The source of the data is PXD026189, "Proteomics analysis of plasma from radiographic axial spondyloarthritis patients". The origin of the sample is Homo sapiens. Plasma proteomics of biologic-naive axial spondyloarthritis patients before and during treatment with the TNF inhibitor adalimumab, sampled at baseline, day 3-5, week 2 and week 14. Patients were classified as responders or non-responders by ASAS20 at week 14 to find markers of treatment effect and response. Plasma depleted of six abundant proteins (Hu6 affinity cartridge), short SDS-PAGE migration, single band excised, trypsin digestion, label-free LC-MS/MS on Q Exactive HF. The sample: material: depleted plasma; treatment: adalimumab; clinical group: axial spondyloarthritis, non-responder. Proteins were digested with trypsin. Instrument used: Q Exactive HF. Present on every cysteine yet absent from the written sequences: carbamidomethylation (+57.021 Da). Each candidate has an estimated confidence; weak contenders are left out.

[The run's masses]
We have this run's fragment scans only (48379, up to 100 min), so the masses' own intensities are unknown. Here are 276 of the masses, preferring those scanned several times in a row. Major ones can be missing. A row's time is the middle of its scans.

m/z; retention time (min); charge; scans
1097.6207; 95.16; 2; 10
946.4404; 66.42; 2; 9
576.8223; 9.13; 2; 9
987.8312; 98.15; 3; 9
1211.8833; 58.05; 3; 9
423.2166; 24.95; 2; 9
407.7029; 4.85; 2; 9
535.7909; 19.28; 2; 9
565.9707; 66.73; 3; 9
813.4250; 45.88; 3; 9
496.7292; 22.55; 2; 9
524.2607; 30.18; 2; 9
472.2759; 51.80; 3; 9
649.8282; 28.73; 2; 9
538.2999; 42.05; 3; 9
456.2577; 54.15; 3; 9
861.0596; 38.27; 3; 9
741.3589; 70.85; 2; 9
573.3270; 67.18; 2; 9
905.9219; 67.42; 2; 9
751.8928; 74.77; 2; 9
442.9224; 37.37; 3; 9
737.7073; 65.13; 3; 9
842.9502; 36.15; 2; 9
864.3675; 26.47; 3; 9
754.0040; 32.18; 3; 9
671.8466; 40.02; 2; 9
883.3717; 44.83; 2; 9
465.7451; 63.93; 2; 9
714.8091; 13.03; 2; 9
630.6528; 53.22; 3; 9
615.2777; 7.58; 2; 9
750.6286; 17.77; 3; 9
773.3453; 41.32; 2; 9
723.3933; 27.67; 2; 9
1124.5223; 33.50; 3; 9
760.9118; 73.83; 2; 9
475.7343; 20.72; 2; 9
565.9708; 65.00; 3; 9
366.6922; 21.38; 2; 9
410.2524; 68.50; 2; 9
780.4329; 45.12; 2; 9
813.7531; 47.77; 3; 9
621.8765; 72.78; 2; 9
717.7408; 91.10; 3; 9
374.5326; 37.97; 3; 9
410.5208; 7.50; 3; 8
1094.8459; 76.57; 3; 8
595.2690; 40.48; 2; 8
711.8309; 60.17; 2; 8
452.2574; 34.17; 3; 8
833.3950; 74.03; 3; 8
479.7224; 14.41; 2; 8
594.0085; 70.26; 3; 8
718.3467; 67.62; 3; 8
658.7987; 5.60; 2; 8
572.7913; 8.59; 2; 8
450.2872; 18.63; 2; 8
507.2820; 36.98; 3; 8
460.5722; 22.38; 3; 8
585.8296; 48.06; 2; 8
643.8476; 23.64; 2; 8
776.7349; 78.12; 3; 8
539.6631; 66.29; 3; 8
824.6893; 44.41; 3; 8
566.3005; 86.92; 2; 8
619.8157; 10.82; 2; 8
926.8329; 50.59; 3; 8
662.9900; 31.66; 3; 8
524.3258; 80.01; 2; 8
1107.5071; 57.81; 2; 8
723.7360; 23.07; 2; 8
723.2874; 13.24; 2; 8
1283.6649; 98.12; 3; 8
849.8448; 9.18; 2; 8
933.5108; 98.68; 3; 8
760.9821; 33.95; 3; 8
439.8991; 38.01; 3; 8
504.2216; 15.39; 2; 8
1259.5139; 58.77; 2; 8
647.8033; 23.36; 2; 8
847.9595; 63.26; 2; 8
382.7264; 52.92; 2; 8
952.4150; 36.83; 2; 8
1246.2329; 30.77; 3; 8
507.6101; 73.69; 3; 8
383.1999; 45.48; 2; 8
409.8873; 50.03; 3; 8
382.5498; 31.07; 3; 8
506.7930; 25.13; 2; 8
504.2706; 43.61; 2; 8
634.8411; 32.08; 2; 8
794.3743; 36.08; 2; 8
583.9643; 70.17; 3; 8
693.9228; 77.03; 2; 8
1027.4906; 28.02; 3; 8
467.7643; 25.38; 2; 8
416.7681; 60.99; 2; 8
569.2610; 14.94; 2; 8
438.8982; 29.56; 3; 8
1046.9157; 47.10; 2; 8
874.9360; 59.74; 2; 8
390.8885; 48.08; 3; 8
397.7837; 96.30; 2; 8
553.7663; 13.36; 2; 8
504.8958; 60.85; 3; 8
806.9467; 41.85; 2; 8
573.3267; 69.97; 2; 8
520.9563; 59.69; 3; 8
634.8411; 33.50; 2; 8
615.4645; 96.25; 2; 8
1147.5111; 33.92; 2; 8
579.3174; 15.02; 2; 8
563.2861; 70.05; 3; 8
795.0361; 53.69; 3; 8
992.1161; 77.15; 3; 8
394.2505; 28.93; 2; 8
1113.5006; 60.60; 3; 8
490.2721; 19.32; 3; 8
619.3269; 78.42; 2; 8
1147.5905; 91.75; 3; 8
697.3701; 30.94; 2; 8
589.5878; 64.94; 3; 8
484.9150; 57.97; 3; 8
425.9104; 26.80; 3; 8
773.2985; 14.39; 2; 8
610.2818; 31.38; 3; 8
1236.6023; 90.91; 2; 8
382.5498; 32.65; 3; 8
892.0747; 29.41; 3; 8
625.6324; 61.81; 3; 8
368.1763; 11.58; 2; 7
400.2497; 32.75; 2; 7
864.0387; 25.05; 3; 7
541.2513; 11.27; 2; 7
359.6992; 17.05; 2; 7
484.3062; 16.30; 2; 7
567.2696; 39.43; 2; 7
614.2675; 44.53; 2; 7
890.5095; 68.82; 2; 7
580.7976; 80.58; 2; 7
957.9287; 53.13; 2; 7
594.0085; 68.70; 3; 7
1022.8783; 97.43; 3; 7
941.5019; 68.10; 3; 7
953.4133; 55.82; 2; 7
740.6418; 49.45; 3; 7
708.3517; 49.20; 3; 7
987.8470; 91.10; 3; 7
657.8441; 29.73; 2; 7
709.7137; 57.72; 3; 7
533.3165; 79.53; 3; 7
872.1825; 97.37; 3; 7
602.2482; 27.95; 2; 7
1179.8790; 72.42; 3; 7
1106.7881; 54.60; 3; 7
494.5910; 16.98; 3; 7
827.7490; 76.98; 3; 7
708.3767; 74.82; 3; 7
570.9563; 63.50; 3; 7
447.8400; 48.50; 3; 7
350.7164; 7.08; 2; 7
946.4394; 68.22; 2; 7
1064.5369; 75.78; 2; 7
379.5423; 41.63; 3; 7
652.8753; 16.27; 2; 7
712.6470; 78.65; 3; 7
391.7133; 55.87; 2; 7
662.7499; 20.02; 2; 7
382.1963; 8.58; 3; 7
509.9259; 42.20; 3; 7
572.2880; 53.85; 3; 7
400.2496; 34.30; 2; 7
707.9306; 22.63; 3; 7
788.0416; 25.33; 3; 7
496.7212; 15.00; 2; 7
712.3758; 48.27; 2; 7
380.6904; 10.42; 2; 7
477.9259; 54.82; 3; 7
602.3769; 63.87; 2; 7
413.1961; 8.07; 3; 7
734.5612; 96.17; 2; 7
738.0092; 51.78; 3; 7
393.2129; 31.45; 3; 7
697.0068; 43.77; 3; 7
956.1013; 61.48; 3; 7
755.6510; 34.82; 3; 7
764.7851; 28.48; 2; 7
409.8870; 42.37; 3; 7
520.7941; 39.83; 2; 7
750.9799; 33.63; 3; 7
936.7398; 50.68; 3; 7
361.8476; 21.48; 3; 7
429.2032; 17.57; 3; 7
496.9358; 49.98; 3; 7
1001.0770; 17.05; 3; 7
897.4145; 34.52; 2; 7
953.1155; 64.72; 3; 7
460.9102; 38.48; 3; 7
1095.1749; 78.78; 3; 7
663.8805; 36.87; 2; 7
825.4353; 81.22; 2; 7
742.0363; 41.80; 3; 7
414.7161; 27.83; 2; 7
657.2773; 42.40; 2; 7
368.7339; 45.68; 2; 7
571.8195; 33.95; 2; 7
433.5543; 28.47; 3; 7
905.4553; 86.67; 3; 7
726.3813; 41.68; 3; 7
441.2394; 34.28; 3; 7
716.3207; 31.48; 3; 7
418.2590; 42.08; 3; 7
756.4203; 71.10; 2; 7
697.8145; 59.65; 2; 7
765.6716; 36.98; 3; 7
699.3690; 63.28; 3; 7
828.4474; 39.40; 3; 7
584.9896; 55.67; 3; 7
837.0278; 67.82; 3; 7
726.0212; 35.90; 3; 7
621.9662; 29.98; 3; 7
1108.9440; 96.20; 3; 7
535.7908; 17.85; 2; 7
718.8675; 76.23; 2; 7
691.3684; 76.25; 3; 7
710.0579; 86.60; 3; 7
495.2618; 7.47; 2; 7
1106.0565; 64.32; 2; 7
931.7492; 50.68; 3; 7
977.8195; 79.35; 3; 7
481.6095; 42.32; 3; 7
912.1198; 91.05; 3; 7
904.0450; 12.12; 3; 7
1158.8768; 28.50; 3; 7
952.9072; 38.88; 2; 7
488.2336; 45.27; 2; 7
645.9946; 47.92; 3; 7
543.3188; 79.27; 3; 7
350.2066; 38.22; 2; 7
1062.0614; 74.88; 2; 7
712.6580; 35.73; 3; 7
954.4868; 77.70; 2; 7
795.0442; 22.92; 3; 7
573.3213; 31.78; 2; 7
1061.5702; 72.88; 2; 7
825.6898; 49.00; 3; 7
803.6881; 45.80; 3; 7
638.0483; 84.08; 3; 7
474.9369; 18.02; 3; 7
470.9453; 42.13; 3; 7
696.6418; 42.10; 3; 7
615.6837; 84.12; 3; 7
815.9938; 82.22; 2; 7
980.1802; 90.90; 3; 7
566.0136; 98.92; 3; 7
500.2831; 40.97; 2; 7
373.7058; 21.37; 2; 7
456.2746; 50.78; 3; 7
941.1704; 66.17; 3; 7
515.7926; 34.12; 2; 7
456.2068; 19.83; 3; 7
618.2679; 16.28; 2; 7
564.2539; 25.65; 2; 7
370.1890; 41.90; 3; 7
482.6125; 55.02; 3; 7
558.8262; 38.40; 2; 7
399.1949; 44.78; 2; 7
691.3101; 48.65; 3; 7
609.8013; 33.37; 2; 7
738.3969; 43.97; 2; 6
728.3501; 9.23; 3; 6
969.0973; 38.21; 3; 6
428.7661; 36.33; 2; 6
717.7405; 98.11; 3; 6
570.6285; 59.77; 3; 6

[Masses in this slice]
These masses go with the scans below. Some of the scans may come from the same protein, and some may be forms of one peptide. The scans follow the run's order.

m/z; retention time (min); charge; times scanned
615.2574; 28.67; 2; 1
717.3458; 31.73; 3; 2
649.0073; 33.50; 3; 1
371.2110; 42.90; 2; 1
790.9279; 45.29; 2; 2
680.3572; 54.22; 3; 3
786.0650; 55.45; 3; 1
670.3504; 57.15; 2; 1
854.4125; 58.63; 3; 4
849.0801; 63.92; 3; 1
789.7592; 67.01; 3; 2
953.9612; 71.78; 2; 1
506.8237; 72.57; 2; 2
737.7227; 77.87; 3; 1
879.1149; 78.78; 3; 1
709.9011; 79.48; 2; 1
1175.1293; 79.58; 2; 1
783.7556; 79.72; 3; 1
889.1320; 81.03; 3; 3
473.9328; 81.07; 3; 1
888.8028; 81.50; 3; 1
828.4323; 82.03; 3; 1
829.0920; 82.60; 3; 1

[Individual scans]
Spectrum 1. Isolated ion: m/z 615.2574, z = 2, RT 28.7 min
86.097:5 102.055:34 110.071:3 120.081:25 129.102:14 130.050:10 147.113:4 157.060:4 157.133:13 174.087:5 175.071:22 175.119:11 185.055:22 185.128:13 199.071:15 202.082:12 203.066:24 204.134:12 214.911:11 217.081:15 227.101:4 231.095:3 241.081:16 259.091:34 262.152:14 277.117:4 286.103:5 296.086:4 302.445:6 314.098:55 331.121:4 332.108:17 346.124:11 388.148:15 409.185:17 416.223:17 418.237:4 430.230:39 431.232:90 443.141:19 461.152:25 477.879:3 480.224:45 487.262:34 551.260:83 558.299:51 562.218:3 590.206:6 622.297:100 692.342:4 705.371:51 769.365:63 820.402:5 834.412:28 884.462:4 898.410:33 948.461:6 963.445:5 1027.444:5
Top candidate: N[Deamidated]SEEFAAAM[Oxidation]SR (confidence 99%)
From: Apolipoprotein B-100 (APOB, P04114)
Assigned peaks:
y(1)	175.119
y(2)	262.152
y(3)	409.185
y(4)	480.224
y(5)	551.260
y(6)	622.297
y(7)	769.365
y(8)	898.410
y(9)	1027.444
b(2)	203.066
b(3)	332.108
b(4)	461.152
y(4)-CH4SO	416.223
y(5)-CH4SO	487.262
y(6)-CH4SO	558.299
y(7)-CH4SO	705.371
y(8)-CH4SO	834.412
b(2)-H2O	185.055
b(3)-H2O	314.098
b(4)-H2O	443.141
b(5)-H2O	590.206
a(2)	175.071
int SE-H2O	199.071
int SE	217.081
int EE-CO	231.095
int EE-H2O	241.081
int EE	259.091
int EF	277.117
int SEE	346.124
immonium E	102.055
immonium F	120.081

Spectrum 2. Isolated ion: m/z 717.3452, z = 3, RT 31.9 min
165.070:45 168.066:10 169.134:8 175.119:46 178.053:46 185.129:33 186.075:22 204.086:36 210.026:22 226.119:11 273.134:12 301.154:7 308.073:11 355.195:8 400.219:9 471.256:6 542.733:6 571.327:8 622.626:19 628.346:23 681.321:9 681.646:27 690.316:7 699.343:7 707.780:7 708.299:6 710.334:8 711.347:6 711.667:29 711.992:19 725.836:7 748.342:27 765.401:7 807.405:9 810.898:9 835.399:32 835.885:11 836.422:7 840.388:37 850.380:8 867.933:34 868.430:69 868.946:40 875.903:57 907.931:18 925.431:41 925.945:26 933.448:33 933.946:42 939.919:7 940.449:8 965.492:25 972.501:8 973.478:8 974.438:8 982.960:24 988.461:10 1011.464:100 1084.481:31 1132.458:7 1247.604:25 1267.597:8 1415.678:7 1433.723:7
Top candidate: KGN[Deamidated]VATEISTERDLGQCDR (confidence 90%)
From: Apolipoprotein B-100 (APOB, P04114)
Assigned peaks:
y(1)	175.119
y(6)	748.342
y(14)++	840.388
y(15)++	875.903
y(16)++	925.431
y(17)++	982.960
y(18)++	1011.464
b(3)	301.154
b(4)	400.219
b(5)	471.256
b(18)++	988.461
y(17)-NH3++	974.438
parent-H2O+++	711.347
parent-NH3+++	711.667

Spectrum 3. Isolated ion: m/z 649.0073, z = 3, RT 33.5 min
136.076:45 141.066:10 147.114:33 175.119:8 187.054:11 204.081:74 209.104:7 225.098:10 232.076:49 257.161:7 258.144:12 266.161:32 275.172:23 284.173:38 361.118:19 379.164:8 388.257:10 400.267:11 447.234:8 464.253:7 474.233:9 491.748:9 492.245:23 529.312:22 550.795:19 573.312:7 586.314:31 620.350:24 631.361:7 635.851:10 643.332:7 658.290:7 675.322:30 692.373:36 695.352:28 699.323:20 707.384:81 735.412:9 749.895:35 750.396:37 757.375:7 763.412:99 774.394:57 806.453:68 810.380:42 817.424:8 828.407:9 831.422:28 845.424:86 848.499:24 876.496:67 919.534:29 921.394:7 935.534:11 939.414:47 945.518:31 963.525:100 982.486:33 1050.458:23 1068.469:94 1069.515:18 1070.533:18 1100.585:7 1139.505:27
Top candidate: SRATLYALSHAVNNYHK (confidence 99%)
From: Apolipoprotein B-100 (APOB, P04114)
Assigned peaks:
y(1)	147.114
y(2)	284.173
y(3)	447.234
y(5)	675.322
y(6)	774.394
y(7)	845.424
y(8)	982.486
y(8)++	491.748
y(9)	1069.515
b(5)	529.312
b(6)	692.373
b(7)	763.412
b(8)	876.496
b(9)	963.525
b(10)	1100.585
b(10)++	550.795
b(11)++	586.314
b(12)++	635.851
b(14)++	749.895
b(15)++	831.422
y(2)-H2O	266.161
y(5)-NH3	658.290
y(6)-NH3	757.375
y(7)-NH3	828.407
b(9)-H2O	945.518
a(7)	735.412
a(8)	848.499
a(9)	935.534
parent-NH3+++	643.332
int HA	209.104
int SH	225.098
immonium Y	136.076
b(14)++ isotope	750.396

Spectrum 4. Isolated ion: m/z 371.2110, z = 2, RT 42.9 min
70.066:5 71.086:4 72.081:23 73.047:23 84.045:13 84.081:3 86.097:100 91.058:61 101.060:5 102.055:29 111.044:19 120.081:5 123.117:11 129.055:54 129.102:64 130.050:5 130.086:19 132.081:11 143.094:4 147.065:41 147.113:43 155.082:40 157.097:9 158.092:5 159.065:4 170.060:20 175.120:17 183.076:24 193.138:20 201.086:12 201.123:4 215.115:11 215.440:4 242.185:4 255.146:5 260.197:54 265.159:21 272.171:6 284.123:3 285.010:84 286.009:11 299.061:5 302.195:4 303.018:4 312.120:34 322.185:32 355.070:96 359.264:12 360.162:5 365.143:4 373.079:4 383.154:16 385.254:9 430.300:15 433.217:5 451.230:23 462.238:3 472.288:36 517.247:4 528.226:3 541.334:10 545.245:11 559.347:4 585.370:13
Top candidate: [Gln->pyro-Glu]-QAEAVLK (confidence 99%)
From: Apolipoprotein B-100 (APOB, P04114)
Assigned peaks:
y(1)	147.113
y(2)	260.197
y(3)	359.264
y(4)	430.300
y(5)	559.347
b(2)	183.076
b(3)	312.120
b(4)	383.154
y(1)-H2O	129.102
y(1)-NH3	130.086
y(2)-H2O	242.185
y(5)-H2O	541.334
b(4)-H2O	365.143
a(1)	84.045
a(2)	155.082
a(3)	284.123
immonium V	72.081
immonium K-NH3	84.081
immonium L/I	86.097
immonium E	102.055

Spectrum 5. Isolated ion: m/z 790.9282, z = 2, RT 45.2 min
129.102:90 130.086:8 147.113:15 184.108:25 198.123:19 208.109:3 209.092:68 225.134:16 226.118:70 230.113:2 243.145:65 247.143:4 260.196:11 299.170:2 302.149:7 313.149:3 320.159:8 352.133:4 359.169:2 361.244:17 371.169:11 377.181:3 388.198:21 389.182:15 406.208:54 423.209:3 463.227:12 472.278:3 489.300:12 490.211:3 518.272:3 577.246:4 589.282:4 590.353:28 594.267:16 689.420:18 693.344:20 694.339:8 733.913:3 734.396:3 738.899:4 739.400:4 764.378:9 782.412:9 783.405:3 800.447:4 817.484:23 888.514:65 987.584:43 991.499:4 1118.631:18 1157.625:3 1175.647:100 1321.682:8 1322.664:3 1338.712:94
Top candidate: NKYGMVAQVTQTLK (confidence 99%)
From: Apolipoprotein B-100 (APOB, P04114)
Assigned peaks:
y(1)	147.113
y(2)	260.196
y(3)	361.244
y(4)	489.300
y(5)	590.353
y(6)	689.420
y(7)	817.484
y(8)	888.514
y(9)	987.584
y(10)	1118.631
y(11)	1175.647
y(12)	1338.712
y(13)++	733.913
b(2)	243.145
b(3)	406.208
b(4)	463.227
b(5)	594.267
b(6)	693.344
b(7)	764.378
b(9)	991.499
y(1)-H2O	129.102
y(1)-NH3	130.086
y(4)-NH3	472.278
y(7)-NH3	800.447
y(11)-H2O	1157.625
b(2)-H2O	225.134
b(2)-NH3	226.118
b(3)-H2O	388.198
b(3)-NH3	389.182
b(5)-NH3	577.246
parent-NH3++	782.412
int TQ	230.113
int VAQ	299.170
int YGM	352.133

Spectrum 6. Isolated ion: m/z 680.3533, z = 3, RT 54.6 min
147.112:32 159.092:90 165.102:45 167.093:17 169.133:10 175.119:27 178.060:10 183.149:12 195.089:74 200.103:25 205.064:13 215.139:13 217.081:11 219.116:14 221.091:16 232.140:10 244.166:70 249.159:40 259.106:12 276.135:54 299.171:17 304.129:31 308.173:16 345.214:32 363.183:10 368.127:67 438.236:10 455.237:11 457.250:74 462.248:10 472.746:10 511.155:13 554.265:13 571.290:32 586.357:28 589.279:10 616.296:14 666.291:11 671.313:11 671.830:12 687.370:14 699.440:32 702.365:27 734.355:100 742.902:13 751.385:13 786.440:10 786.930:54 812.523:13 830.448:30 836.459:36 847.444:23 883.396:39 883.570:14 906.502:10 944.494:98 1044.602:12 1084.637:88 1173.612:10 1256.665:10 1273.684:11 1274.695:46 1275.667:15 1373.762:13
Top candidate: YGM[Oxidation]VAQVTQ[Deamidated]TLKLEDTPK (confidence 98%)
From: Apolipoprotein B-100 (APOB, P04114)
Assigned peaks:
y(1)	147.112
y(2)	244.166
y(3)	345.214
y(5)	589.279
y(6)	702.365
y(7)	830.448
y(9)	1044.602
y(11)	1274.695
y(12)	1373.762
y(12)++	687.370
y(14)++	786.930
y(15)++	836.459
b(2)	221.091
b(3)	368.127
b(6)	666.291
y(11)-H2O	1256.665
y(13)-NH3++	742.902
b(3)-CH4SO	304.129
b(12)-CH4SO	1273.684
int VAQ	299.171

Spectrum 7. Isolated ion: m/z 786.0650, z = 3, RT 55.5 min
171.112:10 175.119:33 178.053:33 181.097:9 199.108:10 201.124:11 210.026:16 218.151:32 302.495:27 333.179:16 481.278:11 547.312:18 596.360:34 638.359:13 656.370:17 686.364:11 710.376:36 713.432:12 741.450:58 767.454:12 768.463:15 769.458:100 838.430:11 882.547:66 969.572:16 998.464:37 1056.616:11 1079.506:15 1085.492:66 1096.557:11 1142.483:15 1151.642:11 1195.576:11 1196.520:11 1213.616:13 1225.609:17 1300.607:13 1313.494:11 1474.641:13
Top candidate: TRPLSTLISSSQSCQYTLDAK (confidence 99%)
From: Apolipoprotein B-100 (APOB, P04114)
Assigned peaks:
y(2)	218.151
y(3)	333.179
y(5)	547.312
y(6)	710.376
y(7)	838.430
y(8)	998.464
y(9)	1085.492
y(11)	1300.607
y(13)	1474.641
b(6)	656.370
b(7)	769.458
b(8)	882.547
b(9)	969.572
b(10)	1056.616
y(2)-NH3	201.124
y(10)-NH3	1196.520
b(6)-H2O	638.359
b(20)-H2O++	1096.557

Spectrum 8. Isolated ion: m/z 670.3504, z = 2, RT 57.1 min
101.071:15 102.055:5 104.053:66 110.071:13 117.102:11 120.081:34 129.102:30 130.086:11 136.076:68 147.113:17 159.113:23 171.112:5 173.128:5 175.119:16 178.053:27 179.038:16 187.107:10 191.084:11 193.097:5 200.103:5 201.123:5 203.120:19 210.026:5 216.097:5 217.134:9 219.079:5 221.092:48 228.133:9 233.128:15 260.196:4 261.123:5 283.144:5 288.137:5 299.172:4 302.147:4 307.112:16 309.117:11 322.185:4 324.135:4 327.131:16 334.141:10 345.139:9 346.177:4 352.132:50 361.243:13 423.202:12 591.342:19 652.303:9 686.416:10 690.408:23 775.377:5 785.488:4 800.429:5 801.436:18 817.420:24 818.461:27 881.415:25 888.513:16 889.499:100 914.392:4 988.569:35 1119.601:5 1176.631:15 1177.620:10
Relative to scan 5, the neutral mass is about 241.16 Da lighter. The peaks in common include scan 5's y(1), y(2) and y(3).
Top candidate: YGMVAQVTQ[Deamidated]TLK (confidence 98%)
From: Apolipoprotein B-100 (APOB, P04114)
Assigned peaks:
y(1)	147.113
y(2)	260.196
y(3)	361.243
y(5)	591.342
y(6)	690.408
y(7)	818.461
y(8)	889.499
y(9)	988.569
y(10)	1119.601
y(11)	1176.631
b(2)	221.092
b(3)	352.132
y(1)-H2O	129.102
y(1)-NH3	130.086
y(7)-NH3	801.436
a(2)	193.097
a(3)	324.135
int VA	171.112
int VT-CO	173.128
int AQ	200.103
int VT	201.123
int QV	228.133
int GMV	288.137
int VAQ	299.172
immonium Q	101.071
immonium M	104.053
immonium Y	136.076

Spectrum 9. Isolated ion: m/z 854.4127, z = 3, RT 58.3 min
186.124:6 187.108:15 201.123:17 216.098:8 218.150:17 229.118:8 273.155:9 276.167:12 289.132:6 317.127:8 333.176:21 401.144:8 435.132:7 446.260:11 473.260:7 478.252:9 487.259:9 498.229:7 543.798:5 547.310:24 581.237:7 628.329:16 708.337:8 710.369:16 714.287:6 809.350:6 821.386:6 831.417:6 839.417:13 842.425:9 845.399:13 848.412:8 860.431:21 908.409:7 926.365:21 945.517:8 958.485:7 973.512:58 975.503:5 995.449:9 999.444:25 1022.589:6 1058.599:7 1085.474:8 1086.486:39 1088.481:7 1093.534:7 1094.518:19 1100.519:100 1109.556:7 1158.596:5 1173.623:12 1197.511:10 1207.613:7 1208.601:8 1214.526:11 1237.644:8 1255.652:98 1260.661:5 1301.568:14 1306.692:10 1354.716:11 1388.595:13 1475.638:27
Relative to scan 7, this peptide measures about 205.04 Da heavier. Shared peaks include scan 7's y(2), y(3), y(5) and y(6).
Top candidate: GM[Oxidation]TRPLSTLISSSQSCQ[Deamidated]YTLDAK (confidence 95%)
From: Apolipoprotein B-100 (APOB, P04114)
Assigned peaks:
y(2)	218.150
y(3)	333.176
y(4)	446.260
y(5)	547.310
y(6)	710.369
y(7)	839.417
y(8)	999.444
y(9)	1086.486
y(10)	1214.526
y(11)	1301.568
y(12)	1388.595
y(13)	1475.638
b(8)	860.431
b(9)	973.512
b(9)++	487.259
b(10)++	543.798
b(11)	1173.623
b(12)	1260.661
y(2)-NH3	201.123
y(10)-NH3	1197.511
b(8)-H2O	842.425
b(9)-H2O++	478.252
a(9)	945.517
parent-H2O+++	848.412
int SQ	216.098
int LD	229.118

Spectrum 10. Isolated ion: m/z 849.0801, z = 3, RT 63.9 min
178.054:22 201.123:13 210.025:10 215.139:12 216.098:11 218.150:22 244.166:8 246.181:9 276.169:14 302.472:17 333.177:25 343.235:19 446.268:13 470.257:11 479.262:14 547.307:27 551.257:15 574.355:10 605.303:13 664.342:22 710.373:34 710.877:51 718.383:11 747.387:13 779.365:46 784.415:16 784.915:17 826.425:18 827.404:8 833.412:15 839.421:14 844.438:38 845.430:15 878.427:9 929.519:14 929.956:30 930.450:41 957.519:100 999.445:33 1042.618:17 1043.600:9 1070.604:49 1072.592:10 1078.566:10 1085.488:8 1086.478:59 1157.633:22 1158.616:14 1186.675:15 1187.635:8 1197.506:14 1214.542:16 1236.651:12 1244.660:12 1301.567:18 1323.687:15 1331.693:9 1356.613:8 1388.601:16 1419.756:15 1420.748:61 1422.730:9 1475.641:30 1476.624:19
Against scan 9, the neutral mass is about 16.00 Da lighter. Recurring here: that scan's y(6), y(7), y(8), y(9), y(10), y(11), y(12) and y(13). Moved by the same mass, divided by the ion's charge: scan 9's b(8) to 844.438, b(9) to 957.519, b(9)++ to 479.262, b(11) to 1157.633, b(12) to 1244.660.
Top candidate: GMTRPLSTLISSSQSCQ[Deamidated]YTLDAK (confidence 99%)
From: Apolipoprotein B-100 (APOB, P04114)
Assigned peaks:
y(2)	218.150
y(3)	333.177
y(4)	446.268
y(5)	547.307
y(6)	710.373
y(7)	839.421
y(8)	999.445
y(9)	1086.478
y(10)	1214.542
y(11)	1301.567
y(12)	1388.601
y(13)	1475.641
b(8)	844.438
b(9)	957.519
b(9)++	479.262
b(10)	1070.604
b(11)	1157.633
b(12)	1244.660
b(13)	1331.693
y(2)-NH3	201.123
y(10)-NH3	1197.506
b(8)-H2O	826.425
b(8)-NH3	827.404
b(9)-H2O++	470.257
a(9)	929.519
int TL	215.139
int SQ	216.098

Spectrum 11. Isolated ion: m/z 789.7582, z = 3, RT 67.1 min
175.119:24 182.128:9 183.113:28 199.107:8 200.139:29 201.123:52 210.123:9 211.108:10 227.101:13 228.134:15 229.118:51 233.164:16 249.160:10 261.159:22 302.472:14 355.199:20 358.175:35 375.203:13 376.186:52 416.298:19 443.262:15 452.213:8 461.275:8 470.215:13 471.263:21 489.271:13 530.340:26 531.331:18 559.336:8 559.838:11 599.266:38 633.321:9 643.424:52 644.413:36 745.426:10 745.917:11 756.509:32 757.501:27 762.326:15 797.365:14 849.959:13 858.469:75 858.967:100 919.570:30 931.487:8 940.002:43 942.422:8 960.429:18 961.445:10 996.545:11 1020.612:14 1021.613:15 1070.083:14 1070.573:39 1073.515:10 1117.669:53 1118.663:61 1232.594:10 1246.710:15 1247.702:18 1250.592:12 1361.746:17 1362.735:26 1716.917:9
Top candidate: Q[Deamidated]VFLYPEKDEPTYILNIKR (confidence 95%)
From: Apolipoprotein B-100 (APOB, P04114)
Assigned peaks:
y(1)	175.119
y(3)	416.298
y(4)	530.340
y(5)	643.424
y(6)	756.509
y(7)	919.570
y(8)	1020.612
y(9)	1117.669
y(9)++	559.336
y(10)	1246.710
y(11)	1361.746
y(12)++	745.426
y(14)++	858.469
y(15)++	940.002
y(16)++	996.545
y(17)++	1070.083
b(2)	229.118
b(3)	376.186
b(4)	489.271
b(10)	1250.592
y(3)-NH3++	200.139
y(14)-NH3++	849.959
y(15)-NH3++	931.487
b(2)-H2O	211.108
b(3)-H2O	358.175
b(4)-H2O	471.263
a(2)	201.123
a(4)	461.275
int PT	199.107
int PE	227.101
int LN	228.134
int FL-CO	233.164
int FL	261.159
int PEK	355.199
int PEKDE	599.266
y(9)++ isotope	559.838
y(14)++ isotope	858.967
y(8) isotope	1021.613
y(9) isotope	1118.663

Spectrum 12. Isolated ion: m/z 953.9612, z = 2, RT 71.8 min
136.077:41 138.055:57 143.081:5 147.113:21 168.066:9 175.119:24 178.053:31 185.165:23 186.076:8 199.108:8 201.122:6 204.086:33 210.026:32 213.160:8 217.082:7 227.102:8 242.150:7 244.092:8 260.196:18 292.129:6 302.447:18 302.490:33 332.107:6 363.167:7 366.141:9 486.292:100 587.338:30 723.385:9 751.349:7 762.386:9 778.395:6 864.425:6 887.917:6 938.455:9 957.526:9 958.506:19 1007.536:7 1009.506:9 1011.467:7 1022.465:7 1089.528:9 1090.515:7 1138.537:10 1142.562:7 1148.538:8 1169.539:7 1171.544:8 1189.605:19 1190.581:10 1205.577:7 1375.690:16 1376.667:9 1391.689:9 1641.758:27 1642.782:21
Top candidate: VIGN[Deamidated]M[Oxidation]GQ[Deamidated]TMEQLTPELK (confidence 55%); or VIGNM[Oxidation]GQ[Deamidated]TMEQ[Deamidated]LTPELK (confidence 20%); or VIGN[Deamidated]M[Oxidation]GQTMEQ[Deamidated]LTPELK (confidence 20%)
From: Apolipoprotein B-100 (APOB, P04114)
Assigned peaks (first sequence):
y(1)	147.113
y(2)	260.196
y(4)	486.292
y(5)	587.338
y(8)	957.526
y(10)	1189.605
y(12)	1375.690
b(2)	213.160
a(2)	185.165

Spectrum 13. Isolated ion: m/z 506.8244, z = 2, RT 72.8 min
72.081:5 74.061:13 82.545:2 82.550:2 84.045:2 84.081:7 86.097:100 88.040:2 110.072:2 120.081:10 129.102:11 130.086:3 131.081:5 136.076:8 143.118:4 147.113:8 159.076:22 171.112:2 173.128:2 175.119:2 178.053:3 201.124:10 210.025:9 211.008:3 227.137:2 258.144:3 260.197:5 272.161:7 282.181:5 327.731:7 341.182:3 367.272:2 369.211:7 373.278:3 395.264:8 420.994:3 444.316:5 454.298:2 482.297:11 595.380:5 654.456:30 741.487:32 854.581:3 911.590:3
Top candidate: TGISPLALIK (confidence 99%)
From: Apolipoprotein B-100 (APOB, P04114)
Assigned peaks:
y(1)	147.113
y(2)	260.197
y(3)	373.278
y(4)	444.316
y(6)	654.456
y(6)++	327.731
y(7)	741.487
y(9)	911.590
b(2)	159.076
b(3)	272.161
y(1)-H2O	129.102
y(1)-NH3	130.086
b(4)-H2O	341.182
a(1)	74.061
a(2)	131.081
int GI-CO	143.118
int GI	171.112
int IS-CO	173.128
int IS	201.124
int GIS	258.144
int PLA	282.181
int SPLA	369.211
int PLAL	395.264
immonium K-NH3	84.081
immonium L/I	86.097

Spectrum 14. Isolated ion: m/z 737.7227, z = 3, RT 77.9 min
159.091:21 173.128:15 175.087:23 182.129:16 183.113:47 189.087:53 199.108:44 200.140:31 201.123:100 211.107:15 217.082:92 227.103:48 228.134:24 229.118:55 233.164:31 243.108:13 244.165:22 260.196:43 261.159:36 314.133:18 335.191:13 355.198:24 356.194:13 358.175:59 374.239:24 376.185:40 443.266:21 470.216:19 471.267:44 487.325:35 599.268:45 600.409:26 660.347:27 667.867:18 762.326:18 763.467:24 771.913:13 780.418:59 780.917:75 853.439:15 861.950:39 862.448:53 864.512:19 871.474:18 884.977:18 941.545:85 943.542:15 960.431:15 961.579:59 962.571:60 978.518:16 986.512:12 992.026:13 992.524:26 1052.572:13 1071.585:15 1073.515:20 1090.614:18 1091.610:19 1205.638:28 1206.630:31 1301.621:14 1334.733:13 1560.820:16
Against scan 11, the neutral mass is about 156.11 Da lighter. Recurring here: that scan's b(2) and b(3). Shifted by that mass: that scan's y(3) to 260.196 (y(2) here), y(4) to 374.239 (y(3) here), y(5) to 487.325 (y(4) here), y(6) to 600.409 (y(5) here), y(7) to 763.467 (y(6) here).
Top candidate: Q[Deamidated]VFLYPEKDEPTYILNIK (confidence 99%)
From: Apolipoprotein B-100 (APOB, P04114)
Assigned peaks:
y(2)	260.196
y(3)	374.239
y(4)	487.325
y(4)++	244.165
y(5)	600.409
y(6)	763.467
y(7)	864.512
y(9)	1090.614
y(10)	1205.638
y(13)++	780.418
y(14)++	861.950
y(16)++	992.026
b(2)	229.118
b(3)	376.185
y(14)-NH3++	853.439
b(2)-H2O	211.107
b(3)-H2O	358.175
a(2)	201.123
int PEK	355.198
int PEKDE	599.268
y(13)++ isotope	780.917
y(14)++ isotope	862.448
y(16)++ isotope	992.524
y(9) isotope	1091.610

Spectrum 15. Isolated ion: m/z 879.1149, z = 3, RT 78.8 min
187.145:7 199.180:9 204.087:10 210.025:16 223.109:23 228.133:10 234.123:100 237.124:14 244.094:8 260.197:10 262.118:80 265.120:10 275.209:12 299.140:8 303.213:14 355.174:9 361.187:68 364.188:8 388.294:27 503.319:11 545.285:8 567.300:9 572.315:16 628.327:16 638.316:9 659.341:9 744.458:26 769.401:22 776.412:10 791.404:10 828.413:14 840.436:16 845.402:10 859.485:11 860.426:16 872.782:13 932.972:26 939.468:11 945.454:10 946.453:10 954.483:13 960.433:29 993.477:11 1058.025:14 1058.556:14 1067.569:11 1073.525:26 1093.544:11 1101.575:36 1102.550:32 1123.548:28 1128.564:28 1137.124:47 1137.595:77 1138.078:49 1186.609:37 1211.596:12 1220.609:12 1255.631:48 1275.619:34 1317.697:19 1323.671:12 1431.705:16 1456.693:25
Top candidate: none found

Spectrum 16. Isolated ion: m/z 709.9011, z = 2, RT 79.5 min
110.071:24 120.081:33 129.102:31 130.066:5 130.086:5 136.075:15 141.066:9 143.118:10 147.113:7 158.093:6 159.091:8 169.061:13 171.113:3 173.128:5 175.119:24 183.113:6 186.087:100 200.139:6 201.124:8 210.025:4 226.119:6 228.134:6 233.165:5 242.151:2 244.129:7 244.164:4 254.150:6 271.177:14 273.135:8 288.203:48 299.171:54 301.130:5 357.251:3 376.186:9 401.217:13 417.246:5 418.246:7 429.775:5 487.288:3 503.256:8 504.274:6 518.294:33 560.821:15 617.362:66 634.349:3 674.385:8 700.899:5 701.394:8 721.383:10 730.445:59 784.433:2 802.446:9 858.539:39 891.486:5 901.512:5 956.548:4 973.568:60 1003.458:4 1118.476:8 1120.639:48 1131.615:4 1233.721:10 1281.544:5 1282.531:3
Top candidate: ANLFN[Deamidated]KLVTELR (confidence 99%)
From: Apolipoprotein B-100 (APOB, P04114)
Assigned peaks:
y(1)	175.119
y(2)	288.203
y(3)	417.246
y(4)	518.294
y(5)	617.362
y(6)	730.445
y(7)	858.539
y(7)++	429.775
y(8)	973.568
y(8)++	487.288
y(9)	1120.639
y(9)++	560.821
y(10)	1233.721
y(11)++	674.385
b(2)	186.087
b(3)	299.171
b(7)	802.446
b(8)	901.512
b(10)	1131.615
y(8)-NH3	956.548
b(2)-NH3	169.061
b(7)-H2O	784.433
a(2)	158.093
a(3)	271.177
parent-H2O++	700.899
parent-NH3++	701.394
int VT-CO	173.128
int VT-H2O	183.113
int NL-CO	200.139
int VT	201.124
int NL	228.134
int N[Deamidated]K	244.129
int LFN[Deamidated]	376.186
immonium F	120.081

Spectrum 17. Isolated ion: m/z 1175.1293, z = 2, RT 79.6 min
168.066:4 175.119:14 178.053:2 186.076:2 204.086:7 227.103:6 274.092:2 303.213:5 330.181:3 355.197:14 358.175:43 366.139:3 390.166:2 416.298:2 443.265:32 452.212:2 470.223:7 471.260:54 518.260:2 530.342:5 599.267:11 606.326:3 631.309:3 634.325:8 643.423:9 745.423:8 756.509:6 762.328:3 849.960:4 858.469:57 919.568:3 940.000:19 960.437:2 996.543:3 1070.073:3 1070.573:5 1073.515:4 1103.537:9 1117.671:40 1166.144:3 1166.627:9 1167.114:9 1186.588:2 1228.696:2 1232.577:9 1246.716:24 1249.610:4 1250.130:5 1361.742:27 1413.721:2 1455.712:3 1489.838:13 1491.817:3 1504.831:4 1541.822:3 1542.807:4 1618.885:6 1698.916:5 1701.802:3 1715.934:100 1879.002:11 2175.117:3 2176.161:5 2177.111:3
Against scan 11, the neutral mass is about 18.01 Da lighter. Recurring here: scan 11's y(9), y(10), y(11), y(12)++, y(14)++, y(15)++, y(16)++ and y(17)++. Moved by the same mass: scan 11's b(3) to 358.175, b(4) to 471.260, b(10) to 1232.577.
Top candidate: [Gln->pyro-Glu]-QVFLYPEKDEPTYILNIKR (confidence 99%)
From: Apolipoprotein B-100 (APOB, P04114)
Assigned peaks:
y(1)	175.119
y(2)	303.213
y(3)	416.298
y(4)	530.342
y(5)	643.423
y(6)	756.509
y(7)	919.568
y(9)	1117.671
y(10)	1246.716
y(11)	1361.742
y(12)	1489.838
y(12)++	745.423
y(13)	1618.885
y(14)	1715.934
y(14)++	858.469
y(15)	1879.002
y(15)++	940.000
y(16)++	996.543
y(17)++	1070.073
b(3)	358.175
b(4)	471.260
b(5)	634.325
b(9)	1103.537
b(10)	1232.577
b(18)	2175.117
y(10)-H2O	1228.696
y(14)-NH3	1698.916
y(14)-NH3++	849.960
a(3)	330.181
a(4)	443.265
a(5)	606.326
int PE	227.103
int PEK	355.197
int YPE	390.166
int PEKD	470.223
int YPEK	518.260
int PEKDE	599.267
y(17)++ isotope	1070.573

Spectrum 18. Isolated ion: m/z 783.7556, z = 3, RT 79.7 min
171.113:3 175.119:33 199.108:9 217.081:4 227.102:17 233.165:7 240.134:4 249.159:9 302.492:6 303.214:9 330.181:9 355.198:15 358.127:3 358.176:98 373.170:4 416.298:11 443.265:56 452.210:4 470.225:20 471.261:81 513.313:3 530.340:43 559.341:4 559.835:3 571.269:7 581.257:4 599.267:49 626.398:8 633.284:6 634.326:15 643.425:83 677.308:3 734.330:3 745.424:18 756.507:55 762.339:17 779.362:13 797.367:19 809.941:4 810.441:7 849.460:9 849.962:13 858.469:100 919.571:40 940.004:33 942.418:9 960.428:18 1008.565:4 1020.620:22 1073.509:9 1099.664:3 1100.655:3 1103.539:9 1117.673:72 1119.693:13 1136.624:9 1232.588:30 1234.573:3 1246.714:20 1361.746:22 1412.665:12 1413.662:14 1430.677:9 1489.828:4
Same neutral mass as scan 17, in a different charge state and at about the same time. The peaks in common include scan 17's y(7), y(9), y(10), y(11), y(12), y(12)++, y(14)++ and y(15)++.
Top candidate: [Gln->pyro-Glu]-QVFLYPEKDEPTYILNIKR (confidence 99%)
From: Apolipoprotein B-100 (APOB, P04114)
Assigned peaks:
y(1)	175.119
y(2)	303.214
y(3)	416.298
y(4)	530.340
y(5)	643.425
y(6)	756.507
y(7)	919.571
y(8)	1020.620
y(9)	1117.673
y(9)++	559.341
y(10)	1246.714
y(11)	1361.746
y(12)	1489.828
y(12)++	745.424
y(13)++	809.941
y(14)++	858.469
y(15)++	940.004
b(3)	358.176
b(4)	471.261
b(5)	634.326
b(9)	1103.539
b(10)	1232.588
b(12)	1430.677
y(4)-NH3	513.313
y(5)-NH3	626.398
y(9)-H2O	1099.664
y(9)-NH3	1100.655
y(14)-H2O++	849.460
y(14)-NH3++	849.962
b(12)-H2O	1412.665
b(12)-NH3	1413.662
a(3)	330.181
a(4)	443.265
int PT-CO	171.113
int PT	199.108
int PE	227.102
int PEK	355.198
int EKD	373.170
int PEKD	470.225
int PEKDE	599.267
y(13)++ isotope	810.441

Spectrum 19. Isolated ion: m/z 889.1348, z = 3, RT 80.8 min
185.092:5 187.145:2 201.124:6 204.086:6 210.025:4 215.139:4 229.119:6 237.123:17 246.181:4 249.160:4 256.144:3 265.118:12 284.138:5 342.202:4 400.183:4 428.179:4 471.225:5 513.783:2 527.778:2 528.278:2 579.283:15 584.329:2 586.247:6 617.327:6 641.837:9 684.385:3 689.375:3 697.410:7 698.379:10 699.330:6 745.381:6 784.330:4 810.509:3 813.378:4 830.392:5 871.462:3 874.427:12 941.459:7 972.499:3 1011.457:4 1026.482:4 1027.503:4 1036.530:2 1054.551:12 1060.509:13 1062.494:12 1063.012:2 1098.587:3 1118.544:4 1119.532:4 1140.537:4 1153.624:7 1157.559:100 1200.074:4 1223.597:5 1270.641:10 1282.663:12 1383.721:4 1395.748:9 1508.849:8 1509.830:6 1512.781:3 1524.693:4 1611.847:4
Top candidate: SPSQADINKIVQ[Deamidated]ILPWEQNEQVK (confidence 99%)
From: Apolipoprotein B-100 (APOB, P04114)
Assigned peaks:
y(2)	246.181
y(5)	617.327
y(6)	745.381
y(7)	874.427
y(8)	1060.509
y(9)	1157.559
y(9)++	579.283
y(10)	1270.641
y(11)	1383.721
y(12)	1512.781
y(13)	1611.847
b(2)	185.092
b(4)	400.183
b(5)	471.225
b(6)	586.247
b(7)	699.330
b(8)	813.378
b(9)	941.459
b(10)	1054.551
b(10)++	527.778
b(11)	1153.624
b(12)	1282.663
b(12)++	641.837
b(13)	1395.748
b(13)++	698.379
b(14)	1508.849
y(9)-NH3	1140.537
b(10)-H2O	1036.530
b(13)-H2O++	689.375
int DI-CO	201.124
int DI	229.119
int PW-CO	256.144
int PW	284.138
int IVQ[Deamidated]	342.202
int PWEQNE	784.330
b(10)++ isotope	528.278

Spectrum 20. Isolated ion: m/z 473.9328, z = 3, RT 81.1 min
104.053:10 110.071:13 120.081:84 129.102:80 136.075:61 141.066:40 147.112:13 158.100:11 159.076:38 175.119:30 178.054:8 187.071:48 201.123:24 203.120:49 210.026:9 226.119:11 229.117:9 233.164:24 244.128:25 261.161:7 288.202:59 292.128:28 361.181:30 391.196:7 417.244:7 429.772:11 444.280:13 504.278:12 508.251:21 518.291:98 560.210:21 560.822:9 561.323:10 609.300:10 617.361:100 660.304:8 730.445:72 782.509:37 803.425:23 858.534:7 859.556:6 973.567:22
Relative to scan 16, this peptide measures about 0.99 Da heavier. Shared peaks include scan 16's y(3), y(4), y(5), y(6), y(7), y(7)++, y(8) and y(9)++. Shifted by that mass: that scan's b(2) to 187.071, b(7) to 803.425.
Top candidate: AN[Deamidated]LFN[Deamidated]KLVTELR (confidence 98%)
From: Apolipoprotein B-100 (APOB, P04114)
Assigned peaks:
y(1)	175.119
y(2)	288.202
y(3)	417.244
y(4)	518.291
y(5)	617.361
y(6)	730.445
y(7)	858.534
y(7)++	429.772
y(8)	973.567
y(9)++	560.822
b(2)	187.071
b(7)	803.425
a(2)	159.076
int VT	201.123
int N[Deamidated]L	229.117
int LF-CO	233.164
int N[Deamidated]K	244.128
int LF	261.161
int FN[Deamidated]K	391.196
int LFN[Deamidated]K	504.278
immonium F	120.081
y(9)++ isotope	561.323

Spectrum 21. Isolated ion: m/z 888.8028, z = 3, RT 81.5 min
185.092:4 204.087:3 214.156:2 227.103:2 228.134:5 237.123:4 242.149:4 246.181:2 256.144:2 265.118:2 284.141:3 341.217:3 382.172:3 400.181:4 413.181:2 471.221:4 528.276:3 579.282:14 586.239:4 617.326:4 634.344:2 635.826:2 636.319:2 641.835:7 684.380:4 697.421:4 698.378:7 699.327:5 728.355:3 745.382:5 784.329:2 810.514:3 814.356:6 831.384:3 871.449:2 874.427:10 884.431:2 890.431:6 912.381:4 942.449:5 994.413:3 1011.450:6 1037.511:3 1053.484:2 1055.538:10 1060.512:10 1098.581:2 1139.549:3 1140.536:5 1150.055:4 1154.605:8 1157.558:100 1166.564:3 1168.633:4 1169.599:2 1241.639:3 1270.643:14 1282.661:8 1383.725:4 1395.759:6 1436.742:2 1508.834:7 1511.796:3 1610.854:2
Against scan 19, this peptide measures about 1.00 Da lighter. The peaks in common include that scan's y(5), y(6), y(7), y(8), y(9), y(9)++, y(10) and y(11). Shifted by that mass: scan 19's y(12) to 1511.796, y(13) to 1610.854.
Top candidate: SPSQADINKIVQILPWEQNEQVK (confidence 99%)
From: Apolipoprotein B-100 (APOB, P04114)
Assigned peaks:
y(2)	246.181
y(5)	617.326
y(6)	745.382
y(7)	874.427
y(8)	1060.512
y(9)	1157.558
y(9)++	579.282
y(10)	1270.643
y(10)++	635.826
y(11)	1383.725
y(12)	1511.796
y(13)	1610.854
b(2)	185.092
b(4)	400.181
b(5)	471.221
b(6)	586.239
b(7)	699.327
y(6)-NH3	728.355
y(9)-H2O	1139.549
y(9)-NH3	1140.536
b(4)-H2O	382.172
int QI-CO	214.156
int IN	228.134
int QI	242.149
int PW-CO	256.144
int PW	284.141
int IVQ	341.217
int PWE	413.181
int PWEQNE	784.329

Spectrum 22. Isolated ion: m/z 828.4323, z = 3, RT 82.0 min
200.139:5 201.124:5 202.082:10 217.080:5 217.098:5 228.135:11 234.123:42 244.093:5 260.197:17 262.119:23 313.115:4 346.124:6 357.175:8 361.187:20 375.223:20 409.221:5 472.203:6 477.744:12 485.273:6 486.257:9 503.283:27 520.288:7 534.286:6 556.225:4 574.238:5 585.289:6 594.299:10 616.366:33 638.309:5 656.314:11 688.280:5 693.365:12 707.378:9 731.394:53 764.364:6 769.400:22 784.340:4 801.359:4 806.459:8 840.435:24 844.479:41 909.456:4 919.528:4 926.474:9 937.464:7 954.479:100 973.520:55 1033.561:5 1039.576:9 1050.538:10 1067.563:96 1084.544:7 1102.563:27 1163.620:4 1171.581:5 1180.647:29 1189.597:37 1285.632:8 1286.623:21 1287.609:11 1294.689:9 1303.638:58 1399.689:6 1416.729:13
Top candidate: NFVASHIANILNSEELDIQDLK (confidence 99%)
From: Apolipoprotein B-100 (APOB, P04114)
Assigned peaks:
y(2)	260.197
y(3)	375.223
y(4)	503.283
y(5)	616.366
y(6)	731.394
y(7)	844.479
y(8)	973.520
y(9)	1102.563
y(10)	1189.597
y(11)	1303.638
y(12)	1416.729
b(2)	262.119
b(3)	361.187
b(6)	656.314
b(7)	769.400
b(8)	840.435
b(9)	954.479
b(9)++	477.744
b(10)	1067.563
b(10)++	534.286
b(11)	1180.647
b(12)	1294.689
y(4)-H2O	485.273
y(4)-NH3	486.257
y(9)-H2O	1084.544
y(10)-H2O	1171.581
y(11)-H2O	1285.632
y(12)-NH3	1399.689
b(6)-H2O	638.309
b(10)-NH3	1050.538
b(11)-NH3	1163.620
a(2)	234.123
int NI-CO	200.139
int NS	202.082
int SE	217.080
int NI	228.135
int QD	244.093
int SEE	346.124
int DIQ	357.175
int ASHI	409.221
int DIQD	472.203

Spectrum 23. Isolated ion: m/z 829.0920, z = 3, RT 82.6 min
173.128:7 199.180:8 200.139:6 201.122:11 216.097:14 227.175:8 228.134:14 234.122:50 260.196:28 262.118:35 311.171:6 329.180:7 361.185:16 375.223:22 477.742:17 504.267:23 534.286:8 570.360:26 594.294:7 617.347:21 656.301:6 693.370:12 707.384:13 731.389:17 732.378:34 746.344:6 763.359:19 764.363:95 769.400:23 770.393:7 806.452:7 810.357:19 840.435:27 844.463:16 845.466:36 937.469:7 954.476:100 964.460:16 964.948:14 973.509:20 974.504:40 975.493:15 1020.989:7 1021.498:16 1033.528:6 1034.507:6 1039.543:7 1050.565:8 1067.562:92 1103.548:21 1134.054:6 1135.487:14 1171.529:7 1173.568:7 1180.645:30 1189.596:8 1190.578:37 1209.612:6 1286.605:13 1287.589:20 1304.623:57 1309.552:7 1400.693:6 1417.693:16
Top candidate: NFVASHIANILNSEELDIQ[Deamidated]DLK selected as M+1 (confidence 90%)
From: Apolipoprotein B-100 (APOB, P04114)
Assigned peaks:
y(2)	260.196
y(3)	375.223
y(4)	504.267
y(5)	617.347
y(6)	732.378
y(7)	845.466
y(8)	974.504
y(9)	1103.548
y(10)	1190.578
y(11)	1304.623
y(12)	1417.693
b(2)	262.118
b(3)	361.185
b(7)	769.400
b(8)	840.435
b(9)	954.476
b(9)++	477.742
b(10)	1067.562
b(10)++	534.286
b(11)	1180.645
y(11)-H2O	1286.605
y(11)-NH3	1287.589
y(12)-NH3	1400.693
a(2)	234.122
int IL-CO	199.180
int NI-CO	200.139
int IL	227.175
int NI	228.134

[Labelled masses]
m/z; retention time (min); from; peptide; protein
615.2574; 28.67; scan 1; N[Deamidated]SEEFAAAM[Oxidation]SR; APOB
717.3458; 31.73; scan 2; KGN[Deamidated]VATEISTERDLGQCDR; APOB
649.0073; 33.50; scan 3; SRATLYALSHAVNNYHK; APOB
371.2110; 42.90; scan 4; [Gln->pyro-Glu]-QAEAVLK; APOB
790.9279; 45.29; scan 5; NKYGMVAQVTQTLK; APOB
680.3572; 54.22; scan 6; YGM[Oxidation]VAQVTQ[Deamidated]TLKLEDTPK; APOB
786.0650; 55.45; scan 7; TRPLSTLISSSQSCQYTLDAK; APOB
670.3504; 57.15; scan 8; YGMVAQVTQ[Deamidated]TLK; APOB
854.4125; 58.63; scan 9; GM[Oxidation]TRPLSTLISSSQSCQ[Deamidated]YTLDAK; APOB
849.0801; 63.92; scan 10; GMTRPLSTLISSSQSCQ[Deamidated]YTLDAK; APOB
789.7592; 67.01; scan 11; Q[Deamidated]VFLYPEKDEPTYILNIKR; APOB
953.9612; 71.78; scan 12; VIGN[Deamidated]M[Oxidation]GQ[Deamidated]TMEQLTPELK (site uncertain); APOB
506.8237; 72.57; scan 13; TGISPLALIK; APOB
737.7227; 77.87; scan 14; Q[Deamidated]VFLYPEKDEPTYILNIK; APOB
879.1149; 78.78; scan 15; unassigned; -
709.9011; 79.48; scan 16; ANLFN[Deamidated]KLVTELR; APOB
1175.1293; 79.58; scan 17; [Gln->pyro-Glu]-QVFLYPEKDEPTYILNIKR; APOB
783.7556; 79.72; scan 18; [Gln->pyro-Glu]-QVFLYPEKDEPTYILNIKR; APOB
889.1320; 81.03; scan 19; SPSQADINKIVQ[Deamidated]ILPWEQNEQVK; APOB
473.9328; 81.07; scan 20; AN[Deamidated]LFN[Deamidated]KLVTELR; APOB
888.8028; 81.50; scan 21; SPSQADINKIVQILPWEQNEQVK; APOB
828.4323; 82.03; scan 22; NFVASHIANILNSEELDIQDLK; APOB
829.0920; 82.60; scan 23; NFVASHIANILNSEELDIQ[Deamidated]DLK selected as M+1; APOB

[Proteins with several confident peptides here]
- Scans 1, 2, 3, 4, 5, 6, 7, 8, 9, 10, 11, 12, 13, 14, 16, 17, 18, 19, 20, 21, 22 and 23: 16 peptides of Apolipoprotein B-100 (APOB, P04114). These scans cover residues 118-128, 140-158, 196-214, 220-252, 274-293, 321-327, 345-356, 438-454, 491-507 and 568-612 of its 4563 residues.